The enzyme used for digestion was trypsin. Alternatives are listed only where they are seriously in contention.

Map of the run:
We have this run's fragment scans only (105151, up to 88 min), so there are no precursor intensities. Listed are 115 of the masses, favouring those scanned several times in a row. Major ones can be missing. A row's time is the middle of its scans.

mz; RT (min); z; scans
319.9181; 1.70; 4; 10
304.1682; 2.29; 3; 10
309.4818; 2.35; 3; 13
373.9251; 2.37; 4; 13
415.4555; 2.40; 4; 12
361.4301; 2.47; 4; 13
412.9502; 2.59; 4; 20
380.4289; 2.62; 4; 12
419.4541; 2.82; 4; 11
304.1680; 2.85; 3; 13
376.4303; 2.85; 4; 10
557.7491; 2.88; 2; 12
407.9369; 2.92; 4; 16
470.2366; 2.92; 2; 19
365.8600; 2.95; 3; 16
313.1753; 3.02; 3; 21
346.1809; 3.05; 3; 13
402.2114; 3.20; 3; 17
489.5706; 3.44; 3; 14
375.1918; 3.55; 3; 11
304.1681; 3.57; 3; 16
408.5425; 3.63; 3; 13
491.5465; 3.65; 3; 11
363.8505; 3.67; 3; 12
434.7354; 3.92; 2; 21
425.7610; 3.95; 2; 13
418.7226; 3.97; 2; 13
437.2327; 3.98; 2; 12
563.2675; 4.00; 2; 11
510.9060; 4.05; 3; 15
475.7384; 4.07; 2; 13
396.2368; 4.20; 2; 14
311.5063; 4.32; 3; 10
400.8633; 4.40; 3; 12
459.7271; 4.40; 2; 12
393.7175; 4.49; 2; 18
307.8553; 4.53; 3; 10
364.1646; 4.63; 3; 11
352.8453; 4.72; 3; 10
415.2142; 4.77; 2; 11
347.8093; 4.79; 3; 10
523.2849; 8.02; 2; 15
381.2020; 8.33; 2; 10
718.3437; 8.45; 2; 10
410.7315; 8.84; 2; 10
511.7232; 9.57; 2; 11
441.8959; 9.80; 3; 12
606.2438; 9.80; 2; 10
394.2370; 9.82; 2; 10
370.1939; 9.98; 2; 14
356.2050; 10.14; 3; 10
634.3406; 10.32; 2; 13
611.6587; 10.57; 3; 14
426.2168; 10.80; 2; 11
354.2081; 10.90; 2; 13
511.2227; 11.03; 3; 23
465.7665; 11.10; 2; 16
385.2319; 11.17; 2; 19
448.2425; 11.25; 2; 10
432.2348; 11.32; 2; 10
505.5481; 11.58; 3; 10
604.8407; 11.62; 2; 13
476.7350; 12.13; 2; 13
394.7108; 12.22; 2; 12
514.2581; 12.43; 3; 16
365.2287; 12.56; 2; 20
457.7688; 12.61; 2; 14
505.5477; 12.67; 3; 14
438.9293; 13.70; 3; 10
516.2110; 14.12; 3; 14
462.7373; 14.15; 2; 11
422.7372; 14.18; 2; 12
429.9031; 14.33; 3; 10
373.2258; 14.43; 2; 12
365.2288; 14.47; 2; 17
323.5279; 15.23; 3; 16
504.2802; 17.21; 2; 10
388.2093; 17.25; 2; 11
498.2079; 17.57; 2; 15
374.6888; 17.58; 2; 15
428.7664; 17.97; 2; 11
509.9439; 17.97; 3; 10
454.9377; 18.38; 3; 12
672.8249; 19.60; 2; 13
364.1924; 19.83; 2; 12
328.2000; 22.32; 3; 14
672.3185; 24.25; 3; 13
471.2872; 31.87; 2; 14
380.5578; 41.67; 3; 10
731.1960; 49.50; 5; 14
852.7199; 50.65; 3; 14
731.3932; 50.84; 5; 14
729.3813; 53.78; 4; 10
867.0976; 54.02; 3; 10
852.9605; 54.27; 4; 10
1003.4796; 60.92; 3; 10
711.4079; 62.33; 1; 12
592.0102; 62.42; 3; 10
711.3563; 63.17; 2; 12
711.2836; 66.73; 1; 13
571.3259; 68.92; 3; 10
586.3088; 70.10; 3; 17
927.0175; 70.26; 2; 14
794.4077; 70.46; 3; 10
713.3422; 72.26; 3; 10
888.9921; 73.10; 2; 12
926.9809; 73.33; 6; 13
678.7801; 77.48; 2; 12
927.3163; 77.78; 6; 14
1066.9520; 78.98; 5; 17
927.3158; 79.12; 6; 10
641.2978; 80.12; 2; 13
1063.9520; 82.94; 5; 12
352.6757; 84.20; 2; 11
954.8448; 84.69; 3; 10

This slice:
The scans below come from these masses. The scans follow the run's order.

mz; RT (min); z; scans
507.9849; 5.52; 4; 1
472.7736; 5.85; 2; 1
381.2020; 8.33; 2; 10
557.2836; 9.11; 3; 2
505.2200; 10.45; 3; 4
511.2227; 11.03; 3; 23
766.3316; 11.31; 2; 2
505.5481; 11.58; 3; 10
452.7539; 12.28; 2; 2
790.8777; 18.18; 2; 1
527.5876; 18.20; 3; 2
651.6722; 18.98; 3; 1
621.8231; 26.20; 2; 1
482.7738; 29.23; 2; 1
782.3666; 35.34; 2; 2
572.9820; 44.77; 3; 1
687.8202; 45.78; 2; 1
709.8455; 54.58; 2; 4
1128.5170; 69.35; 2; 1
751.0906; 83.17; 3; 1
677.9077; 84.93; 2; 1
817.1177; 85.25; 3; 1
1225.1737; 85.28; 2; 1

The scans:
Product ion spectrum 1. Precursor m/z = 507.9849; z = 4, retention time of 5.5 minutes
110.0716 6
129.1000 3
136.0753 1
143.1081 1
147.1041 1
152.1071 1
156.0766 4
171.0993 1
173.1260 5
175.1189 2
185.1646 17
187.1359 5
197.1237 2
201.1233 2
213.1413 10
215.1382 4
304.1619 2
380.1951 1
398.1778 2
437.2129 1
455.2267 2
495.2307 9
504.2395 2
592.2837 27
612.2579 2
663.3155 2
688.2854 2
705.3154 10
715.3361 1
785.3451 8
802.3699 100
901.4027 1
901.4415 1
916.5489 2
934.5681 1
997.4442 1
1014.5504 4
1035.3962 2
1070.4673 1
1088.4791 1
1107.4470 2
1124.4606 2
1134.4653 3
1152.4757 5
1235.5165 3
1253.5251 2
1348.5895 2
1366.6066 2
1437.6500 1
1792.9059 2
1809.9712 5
Explained peaks:
y1 +H	156.0766
y4 +GQG	398.1778
y5 +P	495.2307
y6 +P	592.2837
y7 +A	663.3155
b2 +LT	215.1382
b12	1366.6066
b13 +A	1437.6500
b12-H2O	1348.5895
PPGQ internal	380.1951
PPGQG internal	437.2129
immonium H	110.0716
Putative peptide: LTVASHEEM(ox)HNTAPPGQGH
Assignment confidence: 85%

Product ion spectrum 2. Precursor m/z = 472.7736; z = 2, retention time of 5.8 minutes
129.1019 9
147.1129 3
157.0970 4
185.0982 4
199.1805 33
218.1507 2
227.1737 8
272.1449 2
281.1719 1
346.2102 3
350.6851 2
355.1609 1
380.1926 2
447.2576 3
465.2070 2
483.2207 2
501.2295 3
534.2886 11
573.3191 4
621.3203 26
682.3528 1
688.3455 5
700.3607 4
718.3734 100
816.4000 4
Explained peaks:
y1 +K	147.1129
y2 +A	218.1507
y4 +GA	346.2102
y5 +T	447.2576
y6 +S	534.2886
y7 +S	621.3203
y8 +P	718.3734
b2 +II	227.1737
y1-H2O	129.1019
y8-H2O	700.3607
y8-H2O++	350.6851
a2	199.1805
PSSTGA internal	501.2295
Putative peptide: IIPSSTGAAK
Assignment confidence: 99%

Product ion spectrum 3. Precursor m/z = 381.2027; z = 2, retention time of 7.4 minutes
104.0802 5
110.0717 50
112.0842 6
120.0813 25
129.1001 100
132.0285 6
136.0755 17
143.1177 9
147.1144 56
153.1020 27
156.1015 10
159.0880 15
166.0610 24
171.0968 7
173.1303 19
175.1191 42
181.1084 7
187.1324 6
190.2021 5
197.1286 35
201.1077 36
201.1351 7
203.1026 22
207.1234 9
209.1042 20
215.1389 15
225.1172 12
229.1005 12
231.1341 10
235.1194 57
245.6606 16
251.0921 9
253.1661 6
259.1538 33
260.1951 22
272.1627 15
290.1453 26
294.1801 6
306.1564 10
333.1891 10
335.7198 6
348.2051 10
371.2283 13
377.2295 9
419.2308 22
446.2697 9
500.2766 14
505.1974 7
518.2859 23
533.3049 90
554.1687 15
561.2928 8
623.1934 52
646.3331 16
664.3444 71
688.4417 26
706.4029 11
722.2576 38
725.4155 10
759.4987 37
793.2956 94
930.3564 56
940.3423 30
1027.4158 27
Explained peaks:
y1 +R	175.1191
y3 +TG	333.1891
y4 +L	446.2697
y5 +S	533.3049
y6 +M	664.3444
b2 +PM	229.1005
y6-H2O	646.3331
a2	201.1077
Putative peptide: PMSLTGR
Assignment confidence: 98%

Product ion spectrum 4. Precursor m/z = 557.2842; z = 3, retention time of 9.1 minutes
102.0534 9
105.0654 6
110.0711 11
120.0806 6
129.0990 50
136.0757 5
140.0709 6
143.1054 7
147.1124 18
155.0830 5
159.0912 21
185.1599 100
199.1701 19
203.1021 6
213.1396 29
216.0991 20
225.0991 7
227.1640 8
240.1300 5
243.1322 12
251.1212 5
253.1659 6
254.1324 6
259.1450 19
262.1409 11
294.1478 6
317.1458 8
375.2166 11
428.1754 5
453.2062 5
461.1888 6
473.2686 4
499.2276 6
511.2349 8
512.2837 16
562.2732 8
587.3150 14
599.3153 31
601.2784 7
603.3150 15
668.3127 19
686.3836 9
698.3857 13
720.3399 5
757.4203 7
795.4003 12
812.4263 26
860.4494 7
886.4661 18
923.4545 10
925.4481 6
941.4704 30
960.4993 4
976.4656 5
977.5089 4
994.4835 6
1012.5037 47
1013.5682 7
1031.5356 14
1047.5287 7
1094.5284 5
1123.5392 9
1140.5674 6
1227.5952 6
Explained peaks:
y1 +K	147.1124
y2 +D	262.1409
y4 +HL	512.2837
y5 +S	599.3153
y6 +V	698.3857
y7 +N	812.4263
y8 +E	941.4704
y9 +A	1012.5037
y10 +Q	1140.5674
y11 +S	1227.5952
y7-NH3	795.4003
y8-H2O	923.4545
y9-H2O	994.4835
y10-NH3	1123.5392
y10-NH3++	562.2732
y13-H2O++	720.3399
TSQ internal	317.1458
SHLD internal	453.2062
immonium H	110.0711
Putative peptide: VIETSQAENVSHLDK
Assignment confidence: 99%
Probably mixed in: IIEAVGGPSAAK/2 at m/z 556.82, with y5 473.2686, y7 587.3150, y8 686.3836, y9 757.4203, y10 886.4661

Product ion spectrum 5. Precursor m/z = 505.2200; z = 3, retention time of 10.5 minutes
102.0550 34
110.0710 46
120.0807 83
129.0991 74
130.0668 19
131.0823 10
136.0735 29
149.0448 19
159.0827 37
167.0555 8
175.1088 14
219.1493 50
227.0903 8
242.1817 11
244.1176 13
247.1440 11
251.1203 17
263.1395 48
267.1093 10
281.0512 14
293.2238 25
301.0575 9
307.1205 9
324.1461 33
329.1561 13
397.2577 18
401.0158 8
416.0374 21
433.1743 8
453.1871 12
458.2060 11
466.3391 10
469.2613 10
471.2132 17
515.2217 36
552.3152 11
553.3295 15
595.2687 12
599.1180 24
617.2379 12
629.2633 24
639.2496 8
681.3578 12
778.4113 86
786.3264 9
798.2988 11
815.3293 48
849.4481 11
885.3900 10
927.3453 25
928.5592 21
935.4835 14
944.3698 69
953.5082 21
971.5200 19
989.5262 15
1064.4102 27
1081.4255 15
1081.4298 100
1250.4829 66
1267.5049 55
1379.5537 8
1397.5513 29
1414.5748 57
Explained peaks:
y3 +D(-h2o)GR	329.1561
y5 +GE	515.2217
y6 +N	629.2633
y8 +GE	815.3293
y9 +E	944.3698
y10 +H	1081.4298
y11 +W	1267.5049
y12 +F	1414.5748
b2 +VF	247.1440
b7	885.3900
y8-NH3	798.2988
y9-NH3	927.3453
y10-NH3	1064.4102
y11-NH3	1250.4829
y12-NH3	1397.5513
a2	219.1493
HE internal	267.1093
WH internal	324.1461
WHE internal	453.1871
FWH internal	471.2132
immonium E	102.0550
immonium H	110.0710
immonium F	120.0807
Putative peptide: VFWHEGENGED(-h2o)GR
Assignment confidence: 85%

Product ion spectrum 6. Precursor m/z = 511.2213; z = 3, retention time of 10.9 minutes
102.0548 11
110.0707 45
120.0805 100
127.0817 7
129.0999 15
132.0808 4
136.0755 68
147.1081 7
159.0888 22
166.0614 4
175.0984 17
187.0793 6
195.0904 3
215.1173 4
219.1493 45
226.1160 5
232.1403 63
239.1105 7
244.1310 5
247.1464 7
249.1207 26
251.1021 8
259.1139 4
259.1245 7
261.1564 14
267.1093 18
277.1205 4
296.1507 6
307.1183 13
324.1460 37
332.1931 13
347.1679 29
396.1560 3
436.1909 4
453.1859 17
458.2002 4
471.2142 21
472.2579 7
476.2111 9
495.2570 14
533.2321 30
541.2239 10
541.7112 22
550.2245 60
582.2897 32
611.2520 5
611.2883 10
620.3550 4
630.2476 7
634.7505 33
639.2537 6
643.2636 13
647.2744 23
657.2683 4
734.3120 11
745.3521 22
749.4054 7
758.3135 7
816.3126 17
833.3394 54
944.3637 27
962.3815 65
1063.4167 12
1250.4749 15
Relative to scan 5, this peptide measures about 18.00 Da heavier. Shared peaks include that scan's b2. Moved by the same mass: that scan's y3 to 347.1679, y5 to 533.2321, y6 to 647.2744, y8 to 833.3394, y9 to 962.3815.
Explained peaks:
y2 +GR	232.1403
y3 +D	347.1679
y4 +E	476.2111
y5 +G	533.2321
y6 +N	647.2744
y8 +GE	833.3394
y9 +E	962.3815
y10++ +H	550.2245
y11++ +W	643.2636
b2 +VF	247.1464
y2-NH3	215.1173
y4-H2O	458.2002
y6-NH3	630.2476
y7-H2O	758.3135
y8-NH3	816.3126
y9-H2O	944.3637
y10-H2O++	541.2239
y10-NH3++	541.7112
y11-NH3++	634.7505
a2	219.1493
HE internal	267.1093
WH-CO internal	296.1507
WH internal	324.1460
WHE internal	453.1859
FWH internal	471.2142
immonium E	102.0548
immonium H	110.0707
immonium F	120.0805
Putative peptide: VFWHEGENGEDGR
Assignment confidence: 99%

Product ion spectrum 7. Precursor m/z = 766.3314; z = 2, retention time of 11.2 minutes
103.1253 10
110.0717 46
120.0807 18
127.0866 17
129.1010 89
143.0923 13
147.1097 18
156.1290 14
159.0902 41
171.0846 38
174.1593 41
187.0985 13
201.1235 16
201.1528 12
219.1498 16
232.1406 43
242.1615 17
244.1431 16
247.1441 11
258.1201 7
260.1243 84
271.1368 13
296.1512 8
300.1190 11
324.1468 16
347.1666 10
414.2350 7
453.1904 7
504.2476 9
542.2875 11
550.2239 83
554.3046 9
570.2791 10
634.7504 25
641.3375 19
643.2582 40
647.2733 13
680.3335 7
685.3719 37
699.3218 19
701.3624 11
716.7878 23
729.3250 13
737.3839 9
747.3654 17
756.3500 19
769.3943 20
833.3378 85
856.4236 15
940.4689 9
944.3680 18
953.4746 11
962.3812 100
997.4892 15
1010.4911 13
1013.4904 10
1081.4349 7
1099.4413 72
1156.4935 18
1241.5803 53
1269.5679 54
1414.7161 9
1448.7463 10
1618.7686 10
Same neutral mass as scan 6, at another charge and at about the same time. Recurring here: that scan's b2, y2, y3, y6, y8, y9, y10++ and y11++.
Explained peaks:
y2 +GR	232.1406
y3 +D	347.1666
y6 +NGE	647.2733
y8 +GE	833.3378
y9 +E	962.3812
y10 +H	1099.4413
y10++	550.2239
y11++ +W	643.2582
b2 +VF	247.1441
b4 +WH	570.2791
b5 +E	699.3218
b6 +G	756.3500
y9-H2O	944.3680
y10-H2O	1081.4349
y11-NH3++	634.7504
a2	219.1498
a4	542.2875
WH-CO internal	296.1512
WH internal	324.1468
WHE internal	453.1904
immonium H	110.0717
immonium F	120.0807
immonium W	159.0902
Putative peptide: VFWHEGENGEDGR
Assignment confidence: 99%

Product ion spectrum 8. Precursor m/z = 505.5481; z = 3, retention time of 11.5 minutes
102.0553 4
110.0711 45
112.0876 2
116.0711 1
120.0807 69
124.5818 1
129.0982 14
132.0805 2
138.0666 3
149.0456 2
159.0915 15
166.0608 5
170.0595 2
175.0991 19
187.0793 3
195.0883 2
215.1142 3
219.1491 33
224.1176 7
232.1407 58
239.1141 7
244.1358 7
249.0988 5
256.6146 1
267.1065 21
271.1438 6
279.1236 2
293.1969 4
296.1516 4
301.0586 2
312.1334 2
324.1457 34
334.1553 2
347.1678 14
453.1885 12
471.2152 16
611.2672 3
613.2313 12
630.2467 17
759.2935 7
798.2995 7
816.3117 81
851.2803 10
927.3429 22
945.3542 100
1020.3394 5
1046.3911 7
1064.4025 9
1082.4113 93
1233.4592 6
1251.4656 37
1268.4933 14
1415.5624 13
Against scan 6, the neutral mass is about 17.02 Da lighter. Recurring here: that scan's y2 and y3. Shifted by that mass: scan 6's y6 to 630.2467, y8 to 816.3117, y9 to 945.3542.
Explained peaks:
y2 +GR	232.1407
y3 +D	347.1678
y6 +N(-nh3)GE	630.2467
y7 +E	759.2935
y8 +G	816.3117
y9 +E	945.3542
y10 +H	1082.4113
y11 +W	1268.4933
y12 +F	1415.5624
y2-NH3	215.1142
y8-H2O	798.2995
y9-H2O	927.3429
y10-H2O	1064.4025
y11-NH3	1251.4656
a2	219.1491
HE-CO internal	239.1141
HE-H2O internal	249.0988
HE internal	267.1065
WH-CO internal	296.1516
WH internal	324.1457
FW internal	334.1553
WHE internal	453.1885
FWH internal	471.2152
immonium E	102.0553
immonium H	110.0711
immonium R-NH3	112.0876
immonium F	120.0807
immonium W	159.0915
Putative peptide: VFWHEGEN(-nh3)GEDGR
Assignment confidence: 70%

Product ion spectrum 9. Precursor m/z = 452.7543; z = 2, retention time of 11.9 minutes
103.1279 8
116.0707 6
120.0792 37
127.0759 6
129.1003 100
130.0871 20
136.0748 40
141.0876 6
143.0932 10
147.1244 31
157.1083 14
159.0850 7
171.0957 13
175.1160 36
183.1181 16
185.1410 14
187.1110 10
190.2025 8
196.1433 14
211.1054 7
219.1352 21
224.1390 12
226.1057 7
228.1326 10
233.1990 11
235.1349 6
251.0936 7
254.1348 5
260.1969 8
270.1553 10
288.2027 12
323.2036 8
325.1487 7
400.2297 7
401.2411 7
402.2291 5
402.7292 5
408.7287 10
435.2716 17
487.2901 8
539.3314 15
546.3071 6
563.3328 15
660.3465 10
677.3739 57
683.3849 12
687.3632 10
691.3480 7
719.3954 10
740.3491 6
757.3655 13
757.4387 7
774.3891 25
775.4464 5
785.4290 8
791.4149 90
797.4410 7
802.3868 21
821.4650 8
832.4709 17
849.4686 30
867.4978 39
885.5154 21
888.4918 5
Explained peaks:
y1 +R	175.1160
y2 +I	288.2027
y3 +F	435.2716
y4 +Q	563.3328
y5 +N	677.3739
y6 +N	791.4149
b2 +IN	228.1326
y1-H2O	157.1083
y4-NH3	546.3071
y5-NH3	660.3465
y6-NH3	774.3891
b2-NH3	211.1054
b3-NH3	325.1487
immonium F	120.0792
Putative peptide: INNQFIR
Assignment confidence: 99%

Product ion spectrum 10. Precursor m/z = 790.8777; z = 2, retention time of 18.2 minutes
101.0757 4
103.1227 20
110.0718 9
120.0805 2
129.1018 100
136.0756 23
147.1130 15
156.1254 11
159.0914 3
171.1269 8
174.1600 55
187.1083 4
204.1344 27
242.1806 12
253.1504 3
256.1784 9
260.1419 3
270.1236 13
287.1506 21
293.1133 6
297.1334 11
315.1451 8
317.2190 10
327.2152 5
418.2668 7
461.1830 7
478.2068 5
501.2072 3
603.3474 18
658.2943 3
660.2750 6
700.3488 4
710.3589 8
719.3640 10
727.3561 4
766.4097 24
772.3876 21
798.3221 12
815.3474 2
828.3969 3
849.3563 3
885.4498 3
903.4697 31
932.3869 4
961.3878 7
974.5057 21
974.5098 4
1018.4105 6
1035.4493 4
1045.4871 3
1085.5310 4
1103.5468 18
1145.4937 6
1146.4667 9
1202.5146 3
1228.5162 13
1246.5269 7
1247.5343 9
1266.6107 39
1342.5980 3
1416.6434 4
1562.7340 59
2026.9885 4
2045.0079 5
Explained peaks:
y1 +K	147.1130
y2 +G	204.1344
y3 +L	317.2190
y4 +T	418.2668
y6 +GQ	603.3474
y7 +Y	766.4097
y8 +H	903.4697
y9 +A	974.5057
y10 +E	1103.5468
y11 +Y	1266.6107
b2 +QW	315.1451
b3 +Y	478.2068
b6 +EAH	815.3474
y1-H2O	129.1018
y2-NH3	187.1083
y8-H2O	885.4498
y10-H2O	1085.5310
b2-H2O	297.1334
b3-NH3	461.1830
b5-H2O	660.2750
b6-NH3	798.3221
b7-NH3	961.3878
b8-NH3	1018.4105
b9-NH3	1146.4667
b10-H2O	1246.5269
b12-H2O	1416.6434
a2	287.1506
YE internal	293.1133
YEAH internal	501.2072
immonium H	110.0718
immonium Y	136.0756
immonium W	159.0914
b10-H2O iso1	1247.5343
Putative peptide: QWYEAHYGQTLGK
Assignment confidence: 99%

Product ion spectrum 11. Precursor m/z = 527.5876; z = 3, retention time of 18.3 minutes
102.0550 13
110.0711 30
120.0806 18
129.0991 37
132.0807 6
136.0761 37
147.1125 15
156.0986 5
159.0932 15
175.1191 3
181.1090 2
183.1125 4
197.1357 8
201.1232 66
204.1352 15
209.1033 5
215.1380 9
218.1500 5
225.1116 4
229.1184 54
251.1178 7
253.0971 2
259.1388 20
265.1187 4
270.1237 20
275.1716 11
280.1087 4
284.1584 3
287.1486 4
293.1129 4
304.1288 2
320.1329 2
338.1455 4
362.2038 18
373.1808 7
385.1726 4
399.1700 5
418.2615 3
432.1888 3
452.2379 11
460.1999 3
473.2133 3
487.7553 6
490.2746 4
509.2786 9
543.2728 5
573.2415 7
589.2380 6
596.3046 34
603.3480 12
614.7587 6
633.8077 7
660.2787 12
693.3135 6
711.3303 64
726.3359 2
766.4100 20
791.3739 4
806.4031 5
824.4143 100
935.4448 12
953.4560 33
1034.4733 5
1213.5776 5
The same neutral mass as scan 10, in a different charge state and at about the same time. Shared peaks include that scan's y1, y2, y4, y6 and y7.
Explained peaks:
y1 +K	147.1125
y2 +G	204.1352
y4 +TL	418.2615
y6 +GQ	603.3480
y7 +Y	766.4100
y8++ +H	452.2379
y9++ +A	487.7553
y11++ +YE	633.8077
y4-NH3++	201.1232
y10-H2O++	543.2728
b3-H2O	460.1999
b4-H2O	589.2380
b5-H2O	660.2787
b6-H2O++	399.1700
b9-H2O++	573.2415
a2	287.1486
EAH-H2O internal	320.1329
EAH internal	338.1455
immonium E	102.0550
immonium H	110.0711
immonium Y	136.0761
immonium W	159.0932
Putative peptide: QWYEAHYGQTLGK
Assignment confidence: 99%

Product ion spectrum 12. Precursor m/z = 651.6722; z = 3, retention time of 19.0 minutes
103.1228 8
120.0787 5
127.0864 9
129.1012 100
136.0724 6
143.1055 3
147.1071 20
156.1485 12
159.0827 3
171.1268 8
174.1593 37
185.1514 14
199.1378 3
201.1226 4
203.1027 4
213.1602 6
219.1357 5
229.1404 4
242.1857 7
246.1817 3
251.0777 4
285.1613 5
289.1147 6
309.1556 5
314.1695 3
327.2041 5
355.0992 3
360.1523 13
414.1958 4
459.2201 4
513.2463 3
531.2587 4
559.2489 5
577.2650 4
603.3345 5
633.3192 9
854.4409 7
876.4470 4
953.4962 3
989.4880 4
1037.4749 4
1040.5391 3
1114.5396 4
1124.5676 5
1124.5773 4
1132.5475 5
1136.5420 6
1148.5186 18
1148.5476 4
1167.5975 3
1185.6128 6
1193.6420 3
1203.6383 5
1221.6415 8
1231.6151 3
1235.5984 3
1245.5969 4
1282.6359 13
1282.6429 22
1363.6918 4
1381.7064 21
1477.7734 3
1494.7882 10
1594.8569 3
Explained peaks:
y2 +VK	246.1817
y5 +DEL	603.3345
y7 +NH	854.4409
y8 +V	953.4962
y10 +GN	1124.5676
y12 +GT	1282.6359
y13 +V	1381.7064
y14 +I	1494.7882
b3 +SSN	289.1147
b4 +A	360.1523
b5 +V	459.2201
y1-H2O	129.1012
y13-H2O	1363.6918
y14-NH3	1477.7734
Putative peptide: SSNAVIVGTGNVNHDELVK
Assignment confidence: 99%

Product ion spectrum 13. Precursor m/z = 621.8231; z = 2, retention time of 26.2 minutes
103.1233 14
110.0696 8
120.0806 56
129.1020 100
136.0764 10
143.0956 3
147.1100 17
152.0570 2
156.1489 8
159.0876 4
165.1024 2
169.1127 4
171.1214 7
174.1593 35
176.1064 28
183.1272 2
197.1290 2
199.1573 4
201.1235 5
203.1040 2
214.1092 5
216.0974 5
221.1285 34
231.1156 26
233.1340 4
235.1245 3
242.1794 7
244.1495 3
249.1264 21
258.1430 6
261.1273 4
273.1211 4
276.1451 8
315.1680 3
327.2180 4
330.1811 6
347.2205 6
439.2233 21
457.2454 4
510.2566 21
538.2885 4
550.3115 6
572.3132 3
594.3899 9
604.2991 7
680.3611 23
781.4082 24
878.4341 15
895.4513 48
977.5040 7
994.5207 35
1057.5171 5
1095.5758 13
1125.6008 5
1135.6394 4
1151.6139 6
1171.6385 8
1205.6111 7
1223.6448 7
Explained peaks:
y3 +YEK	439.2233
y4 +A	510.2566
y6 +GI	680.3611
y7 +T	781.4082
y8 +N	895.4513
y9 +V	994.5207
y10 +T	1095.5758
b2 +FT	249.1264
y1-H2O	129.1020
y2-H2O	258.1430
y8-NH3	878.4341
b2-H2O	231.1156
b3-H2O	330.1811
a2	221.1285
TV internal	201.1235
NT internal	216.0974
NTG internal	273.1211
TVN internal	315.1680
immonium F	120.0806
immonium Y	136.0764
Putative peptide: FTVNTGIAYEK
Assignment confidence: 99%

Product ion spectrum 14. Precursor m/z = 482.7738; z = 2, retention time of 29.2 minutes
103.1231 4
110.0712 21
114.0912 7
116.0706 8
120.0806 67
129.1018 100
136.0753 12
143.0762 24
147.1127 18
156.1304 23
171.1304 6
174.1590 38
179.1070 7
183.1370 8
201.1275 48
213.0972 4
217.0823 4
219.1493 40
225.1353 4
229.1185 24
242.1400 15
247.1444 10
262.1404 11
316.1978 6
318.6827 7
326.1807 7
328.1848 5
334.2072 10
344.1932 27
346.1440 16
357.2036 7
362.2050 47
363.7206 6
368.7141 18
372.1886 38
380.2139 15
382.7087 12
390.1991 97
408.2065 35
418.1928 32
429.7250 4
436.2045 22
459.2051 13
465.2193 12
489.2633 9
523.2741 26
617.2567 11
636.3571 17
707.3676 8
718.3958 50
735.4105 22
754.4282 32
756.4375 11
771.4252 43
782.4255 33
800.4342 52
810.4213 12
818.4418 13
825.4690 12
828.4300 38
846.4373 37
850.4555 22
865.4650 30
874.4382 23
Explained peaks: -
Putative peptide: no confident match

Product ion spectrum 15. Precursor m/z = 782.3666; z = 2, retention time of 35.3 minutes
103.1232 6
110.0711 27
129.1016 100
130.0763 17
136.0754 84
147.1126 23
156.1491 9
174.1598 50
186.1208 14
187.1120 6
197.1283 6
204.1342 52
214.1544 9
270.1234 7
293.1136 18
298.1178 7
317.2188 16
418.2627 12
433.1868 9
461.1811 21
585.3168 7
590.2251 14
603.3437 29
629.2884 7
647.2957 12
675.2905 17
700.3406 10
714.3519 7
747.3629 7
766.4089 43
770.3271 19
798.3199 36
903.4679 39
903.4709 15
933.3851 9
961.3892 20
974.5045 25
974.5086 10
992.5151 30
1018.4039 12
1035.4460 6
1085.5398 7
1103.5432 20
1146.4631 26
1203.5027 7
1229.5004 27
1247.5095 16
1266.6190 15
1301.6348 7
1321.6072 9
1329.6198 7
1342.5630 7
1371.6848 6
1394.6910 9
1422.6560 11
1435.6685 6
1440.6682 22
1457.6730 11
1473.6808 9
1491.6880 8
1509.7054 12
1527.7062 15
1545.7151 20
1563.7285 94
Compared with scan 10, the neutral mass is about 17.02 Da lighter. The peaks in common include that scan's y3, y4, y6, y7, y8, y9, y10 and y11. Shifted by that mass: scan 10's b2 to 298.1178, b3 to 461.1811, b6 to 798.3199.
Explained peaks:
y1 +K	147.1126
y2 +G	204.1342
y3 +L	317.2188
y4 +T	418.2627
y6 +GQ	603.3437
y7 +Y	766.4089
y8 +H	903.4679
y9 +A	974.5045
y10 +E	1103.5432
y11 +Y	1266.6190
b2 +(pyro)-QW	298.1178
b3 +Y	461.1811
b4 +E	590.2251
b6 +AH	798.3199
b7 +Y	961.3892
b8 +G	1018.4039
b9 +Q	1146.4631
b10 +T	1247.5095
y1-H2O	129.1016
y10-H2O	1085.5398
y12-NH3	1435.6685
b10-H2O	1229.5004
a2	270.1234
a3	433.1868
a6	770.3271
a7	933.3851
precursor	1563.7285
YE internal	293.1136
immonium H	110.0711
immonium Y	136.0754
Putative peptide: (pyro)-QWYEAHYGQTLGK
Assignment confidence: 99%

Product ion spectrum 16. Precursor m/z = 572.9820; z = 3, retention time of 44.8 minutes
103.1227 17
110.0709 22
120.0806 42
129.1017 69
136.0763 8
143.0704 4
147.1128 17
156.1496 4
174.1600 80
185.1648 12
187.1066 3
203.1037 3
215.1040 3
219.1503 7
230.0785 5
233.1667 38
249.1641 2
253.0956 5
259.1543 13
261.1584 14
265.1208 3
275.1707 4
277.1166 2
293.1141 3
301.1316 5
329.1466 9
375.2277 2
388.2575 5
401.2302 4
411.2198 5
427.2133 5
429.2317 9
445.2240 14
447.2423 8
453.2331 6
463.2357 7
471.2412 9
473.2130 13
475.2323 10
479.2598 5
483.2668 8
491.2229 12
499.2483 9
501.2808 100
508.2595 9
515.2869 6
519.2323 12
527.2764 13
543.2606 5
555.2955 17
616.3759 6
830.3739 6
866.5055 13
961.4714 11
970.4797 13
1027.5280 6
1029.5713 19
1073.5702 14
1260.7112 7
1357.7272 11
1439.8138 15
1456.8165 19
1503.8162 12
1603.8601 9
Explained peaks:
y1 +K	147.1128
y2 +Q	275.1707
y3 +L	388.2575
y5 +EV	616.3759
y7 +HI	866.5055
y8 +Y	1029.5713
y8++	515.2869
y11 +DNV	1357.7272
y13 +FV	1603.8601
b2 +IF	261.1584
y1-H2O	129.1017
b8-H2O	970.4797
a2	233.1667
VDN internal	329.1466
HIEV internal	479.2598
immonium H	110.0709
immonium F	120.0806
immonium Y	136.0763
Putative peptide: IFVDNVYHIEVLQK
Assignment confidence: 99%

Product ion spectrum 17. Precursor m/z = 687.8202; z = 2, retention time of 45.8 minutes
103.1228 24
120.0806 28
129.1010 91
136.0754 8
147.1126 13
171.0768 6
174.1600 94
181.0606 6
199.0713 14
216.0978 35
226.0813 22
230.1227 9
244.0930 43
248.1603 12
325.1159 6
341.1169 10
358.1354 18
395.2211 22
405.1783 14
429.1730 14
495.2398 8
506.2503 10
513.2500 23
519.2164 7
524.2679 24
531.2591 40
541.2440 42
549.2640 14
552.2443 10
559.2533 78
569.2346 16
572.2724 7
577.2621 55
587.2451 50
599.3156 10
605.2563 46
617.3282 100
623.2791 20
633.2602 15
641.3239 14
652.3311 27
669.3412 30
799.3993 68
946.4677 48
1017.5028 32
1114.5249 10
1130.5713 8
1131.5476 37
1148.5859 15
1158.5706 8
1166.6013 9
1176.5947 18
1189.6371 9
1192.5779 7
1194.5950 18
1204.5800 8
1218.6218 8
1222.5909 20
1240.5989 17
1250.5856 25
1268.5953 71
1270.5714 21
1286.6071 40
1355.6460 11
Explained peaks:
y1 +K	147.1126
y2 +T	248.1603
y4 +EF	524.2679
y5 +Q	652.3311
y6 +F	799.3993
y7 +F	946.4677
y8 +A	1017.5028
y9 +N	1131.5476
b2 +NE	244.0930
b3 +N	358.1354
b4 +A	429.1730
y1-H2O	129.1010
y9-NH3	1114.5249
b2-H2O	226.0813
a2	216.0978
FQE internal	405.1783
FFQE internal	552.2443
immonium F	120.0806
Putative peptide: NENAFFQEFTK
Assignment confidence: 99%

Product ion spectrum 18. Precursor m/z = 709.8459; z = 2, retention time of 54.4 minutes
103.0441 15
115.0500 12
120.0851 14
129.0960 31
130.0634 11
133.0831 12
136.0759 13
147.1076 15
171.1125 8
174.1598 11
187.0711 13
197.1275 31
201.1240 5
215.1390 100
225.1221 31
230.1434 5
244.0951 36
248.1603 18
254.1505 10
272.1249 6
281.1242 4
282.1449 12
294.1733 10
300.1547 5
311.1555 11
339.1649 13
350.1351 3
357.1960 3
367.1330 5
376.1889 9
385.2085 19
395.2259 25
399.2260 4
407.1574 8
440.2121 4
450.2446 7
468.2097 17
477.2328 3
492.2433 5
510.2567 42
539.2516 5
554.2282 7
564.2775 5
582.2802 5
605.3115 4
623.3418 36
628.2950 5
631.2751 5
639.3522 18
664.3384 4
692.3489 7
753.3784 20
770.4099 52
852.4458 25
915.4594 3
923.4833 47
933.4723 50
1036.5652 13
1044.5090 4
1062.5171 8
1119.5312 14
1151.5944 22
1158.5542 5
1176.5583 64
Explained peaks:
y2 +TK	248.1603
y3 +F	395.2259
y4 +D	510.2567
y5 +I	623.3418
y6 +F	770.4099
y7 +Y	933.4723
y8 +E	1062.5171
y9 +G	1119.5312
y10 +G	1176.5583
b3 +ELG	300.1547
y4-H2O	492.2433
y6-NH3	753.3784
y7-H2O	915.4594
y8-H2O	1044.5090
y10-H2O	1158.5542
b2-H2O	225.1221
b3-H2O	282.1449
b4-H2O	339.1649
b5-H2O	468.2097
b6-H2O	631.2751
a2	215.1390
GG internal	115.0500
LG internal	171.1125
GE internal	187.0711
GGE internal	244.0951
GEY internal	350.1351
FID internal	376.1889
GGEY internal	407.1574
IDFT internal	477.2328
YFID internal	539.2516
immonium Y	136.0759
Putative peptide: ELGGEYFIDFTK
Assignment confidence: 99%

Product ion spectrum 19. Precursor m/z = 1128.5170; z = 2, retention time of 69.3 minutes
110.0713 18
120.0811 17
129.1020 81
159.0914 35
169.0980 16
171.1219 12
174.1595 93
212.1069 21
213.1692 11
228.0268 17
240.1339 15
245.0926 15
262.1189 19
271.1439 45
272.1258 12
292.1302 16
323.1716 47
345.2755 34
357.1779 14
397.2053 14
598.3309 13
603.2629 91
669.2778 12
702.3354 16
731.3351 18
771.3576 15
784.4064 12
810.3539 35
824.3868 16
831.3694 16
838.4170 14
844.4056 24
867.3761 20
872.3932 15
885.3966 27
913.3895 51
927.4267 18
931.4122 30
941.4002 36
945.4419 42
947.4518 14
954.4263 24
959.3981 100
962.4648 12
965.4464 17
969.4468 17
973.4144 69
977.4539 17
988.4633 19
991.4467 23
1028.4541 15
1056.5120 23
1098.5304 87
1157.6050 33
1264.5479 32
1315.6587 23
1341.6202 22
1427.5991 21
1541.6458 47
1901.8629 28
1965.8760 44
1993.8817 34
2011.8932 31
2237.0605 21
Explained peaks:
y5	603.2629
y6 +V	702.3354
y7 +E	831.3694
y10 +PGL	1098.5304
y12 +GW	1341.6202
y16	1965.8760
b17	1993.8817
y1-H2O	129.1020
y8-NH3	927.4267
b3-H2O	272.1258
PGLE internal	397.2053
immonium F	120.0811
immonium W	159.0914
Putative peptide: STTFQWYGWPGLEVPDEDK selected as M+1
Assignment confidence: 80%

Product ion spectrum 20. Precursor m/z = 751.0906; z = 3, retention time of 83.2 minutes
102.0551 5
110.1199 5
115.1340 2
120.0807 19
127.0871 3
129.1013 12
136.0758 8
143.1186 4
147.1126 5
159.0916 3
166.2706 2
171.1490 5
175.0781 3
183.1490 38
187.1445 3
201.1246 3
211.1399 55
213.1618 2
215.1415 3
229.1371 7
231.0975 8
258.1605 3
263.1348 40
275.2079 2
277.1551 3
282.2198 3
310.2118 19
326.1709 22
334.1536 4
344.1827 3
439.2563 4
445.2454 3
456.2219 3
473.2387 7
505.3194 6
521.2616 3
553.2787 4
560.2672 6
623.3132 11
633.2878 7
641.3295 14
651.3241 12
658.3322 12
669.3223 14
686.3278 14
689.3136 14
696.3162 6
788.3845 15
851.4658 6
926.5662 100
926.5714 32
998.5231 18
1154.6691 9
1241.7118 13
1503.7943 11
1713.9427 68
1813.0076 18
Explained peaks:
y1 +K	147.1126
y2 +K	275.2079
y8	926.5662
y10 +EV	1154.6691
y11 +S	1241.7118
y13 +DF	1503.7943
y15 +PI	1713.9427
y16 +V	1813.0076
b3 +(ac)-SVP	326.1709
b4 +I	439.2563
y1-H2O	129.1013
a1	102.0551
a2	201.1246
VPI internal	310.2118
PIDF internal	473.2387
PIDFS internal	560.2672
PIDFSE internal	689.3136
immonium F	120.0807
Putative peptide: (ac)-SVPIVPIDFSEVPALEQLKK
Assignment confidence: 90%

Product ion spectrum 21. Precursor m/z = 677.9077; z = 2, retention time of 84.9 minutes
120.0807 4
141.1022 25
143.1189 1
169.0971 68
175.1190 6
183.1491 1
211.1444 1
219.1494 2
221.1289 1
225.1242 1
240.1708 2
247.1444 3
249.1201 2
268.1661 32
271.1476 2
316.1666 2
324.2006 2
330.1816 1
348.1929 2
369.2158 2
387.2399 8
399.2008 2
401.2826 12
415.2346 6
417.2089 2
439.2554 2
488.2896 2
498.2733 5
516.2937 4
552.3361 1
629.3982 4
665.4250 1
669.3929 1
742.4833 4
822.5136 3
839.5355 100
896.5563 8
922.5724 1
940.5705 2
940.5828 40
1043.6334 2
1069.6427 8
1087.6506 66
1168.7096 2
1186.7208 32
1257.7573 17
Explained peaks:
y1 +R	175.1190
y5	629.3982
y6 +I	742.4833
y7 +P	839.5355
y8 +T	940.5828
y9 +F	1087.6506
y10 +V	1186.7208
y11 +A	1257.7573
b2 +PA	169.0971
b3 +V	268.1661
b4 +F	415.2346
y7-NH3	822.5136
y8-H2O	922.5724
y9-H2O	1069.6427
y10-H2O	1168.7096
b5-H2O	498.2733
a2	141.1022
a3	240.1708
a4	387.2399
precursor-NH3++	669.3929
PI-CO internal	183.1491
PI internal	211.1444
VF-CO internal	219.1494
VF internal	247.1444
VFT-H2O internal	330.1816
VFT internal	348.1929
PILD internal	439.2554
PILDL internal	552.3361
PILDLL internal	665.4250
immonium F	120.0807
Putative peptide: PAVFTPILDLLR
Assignment confidence: 99%

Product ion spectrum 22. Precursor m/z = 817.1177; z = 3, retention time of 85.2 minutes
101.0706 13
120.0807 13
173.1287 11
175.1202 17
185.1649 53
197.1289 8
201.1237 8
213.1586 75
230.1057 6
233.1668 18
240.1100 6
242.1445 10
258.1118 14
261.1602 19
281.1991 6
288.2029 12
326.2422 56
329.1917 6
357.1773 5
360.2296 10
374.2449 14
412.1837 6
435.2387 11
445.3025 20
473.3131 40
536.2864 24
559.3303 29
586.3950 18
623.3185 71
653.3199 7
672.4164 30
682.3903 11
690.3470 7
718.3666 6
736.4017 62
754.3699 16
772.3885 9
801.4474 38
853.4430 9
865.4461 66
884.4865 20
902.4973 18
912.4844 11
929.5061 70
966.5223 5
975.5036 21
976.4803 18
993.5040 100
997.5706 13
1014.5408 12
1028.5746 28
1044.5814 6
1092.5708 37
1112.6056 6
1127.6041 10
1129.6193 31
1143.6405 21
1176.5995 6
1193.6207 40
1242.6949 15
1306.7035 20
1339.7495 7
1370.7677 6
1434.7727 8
Explained peaks:
y1 +R	175.1202
y2 +I	288.2029
y3 +M(ox)	435.2387
y4 +T	536.2864
y5 +S	623.3185
y6 +I	736.4017
y7 +E	865.4461
y8 +Q	993.5040
y9 +V	1092.5708
y10 +T	1193.6207
y11 +L	1306.7035
y12 +Q	1434.7727
b2 +VI	213.1586
b3 +L	326.2422
b4 +F	473.3131
b5 +I	586.3950
b9	902.4973
b11 +LQ	1143.6405
y7-CH4SO	801.4474
y8-CH4SO	929.5061
y8-NH3	976.4803
y9-CH4SO	1028.5746
y10-CH4SO	1129.6193
y10-NH3	1176.5995
y12-CH4SO	1370.7677
b9-H2O	884.4865
b10-H2O	997.5706
a2	185.1649
SL-CO internal	173.1287
SL internal	201.1237
LF-CO internal	233.1668
LF internal	261.1602
VQE internal	357.1773
ILF internal	374.2449
immonium Q	101.0706
immonium F	120.0807
Putative peptide: VILFIGDGSLQLTVQEISTM(ox)IR
Assignment confidence: 99%

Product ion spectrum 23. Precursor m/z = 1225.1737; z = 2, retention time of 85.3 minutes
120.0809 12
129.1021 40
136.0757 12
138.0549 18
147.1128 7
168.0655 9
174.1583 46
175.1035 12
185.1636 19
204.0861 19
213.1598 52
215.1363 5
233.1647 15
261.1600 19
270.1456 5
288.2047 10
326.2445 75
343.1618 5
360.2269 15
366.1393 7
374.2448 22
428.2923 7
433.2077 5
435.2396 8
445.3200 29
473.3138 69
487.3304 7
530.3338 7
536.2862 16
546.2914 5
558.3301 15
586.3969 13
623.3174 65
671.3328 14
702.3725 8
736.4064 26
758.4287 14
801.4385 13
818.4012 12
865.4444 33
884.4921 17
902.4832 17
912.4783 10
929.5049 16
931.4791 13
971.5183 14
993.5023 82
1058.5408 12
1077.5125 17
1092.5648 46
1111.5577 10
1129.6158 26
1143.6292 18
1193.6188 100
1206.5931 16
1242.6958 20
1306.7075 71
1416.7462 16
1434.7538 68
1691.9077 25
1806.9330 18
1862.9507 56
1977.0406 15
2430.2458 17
Same neutral mass as scan 22, in a different charge state and at about the same time. Shared peaks include scan 22's y5, y6, y7, y8, y9, y10, y11 and y12.
Explained peaks:
y2 +IR	288.2047
y3 +M(ox)	435.2396
y4 +T	536.2862
y5 +S	623.3174
y6 +I	736.4064
y7 +E	865.4444
y8 +Q	993.5023
y9 +V	1092.5648
y10 +T	1193.6188
y11 +L	1306.7075
y12 +Q	1434.7538
y15 +GSL	1691.9077
y16 +D	1806.9330
y18 +IG	1977.0406
b2 +VI	213.1598
b3 +L	326.2445
b4 +F	473.3138
b5 +I	586.3969
b11	1143.6292
y8-CH4SO	929.5049
y10-CH4SO	1129.6158
y12-H2O	1416.7462
b9-H2O	884.4921
a2	185.1636
a4	445.3200
LF-CO internal	233.1647
LF internal	261.1600
IGDG internal	343.1618
ILF internal	374.2448
FIGD internal	433.2077
ILFI internal	487.3304
immonium F	120.0809
Putative peptide: VILFIGDGSLQLTVQEISTM(ox)IR
Assignment confidence: 99%

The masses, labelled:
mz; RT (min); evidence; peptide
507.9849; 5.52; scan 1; LTVASHEEM(ox)HNTAPPGQGH
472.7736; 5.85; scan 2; IIPSSTGAAK
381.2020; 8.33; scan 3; PMSLTGR
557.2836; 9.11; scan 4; VIETSQAENVSHLDK
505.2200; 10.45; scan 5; VFWHEGENGED(-h2o)GR
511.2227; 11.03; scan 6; VFWHEGENGEDGR
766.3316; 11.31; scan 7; VFWHEGENGEDGR
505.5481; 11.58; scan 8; VFWHEGEN(-nh3)GEDGR (uncertain)
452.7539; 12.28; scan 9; INNQFIR
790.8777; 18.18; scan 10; QWYEAHYGQTLGK
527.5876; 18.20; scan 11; QWYEAHYGQTLGK
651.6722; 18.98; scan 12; SSNAVIVGTGNVNHDELVK
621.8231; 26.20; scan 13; FTVNTGIAYEK
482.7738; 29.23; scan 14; unknown
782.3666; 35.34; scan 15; (pyro)-QWYEAHYGQTLGK
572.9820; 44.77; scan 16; IFVDNVYHIEVLQK
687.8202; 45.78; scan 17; NENAFFQEFTK
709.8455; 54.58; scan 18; ELGGEYFIDFTK
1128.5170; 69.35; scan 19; STTFQWYGWPGLEVPDEDK selected as M+1 (uncertain)
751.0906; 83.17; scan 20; (ac)-SVPIVPIDFSEVPALEQLKK
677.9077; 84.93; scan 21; PAVFTPILDLLR
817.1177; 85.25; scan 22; VILFIGDGSLQLTVQEISTM(ox)IR
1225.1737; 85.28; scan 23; VILFIGDGSLQLTVQEISTM(ox)IR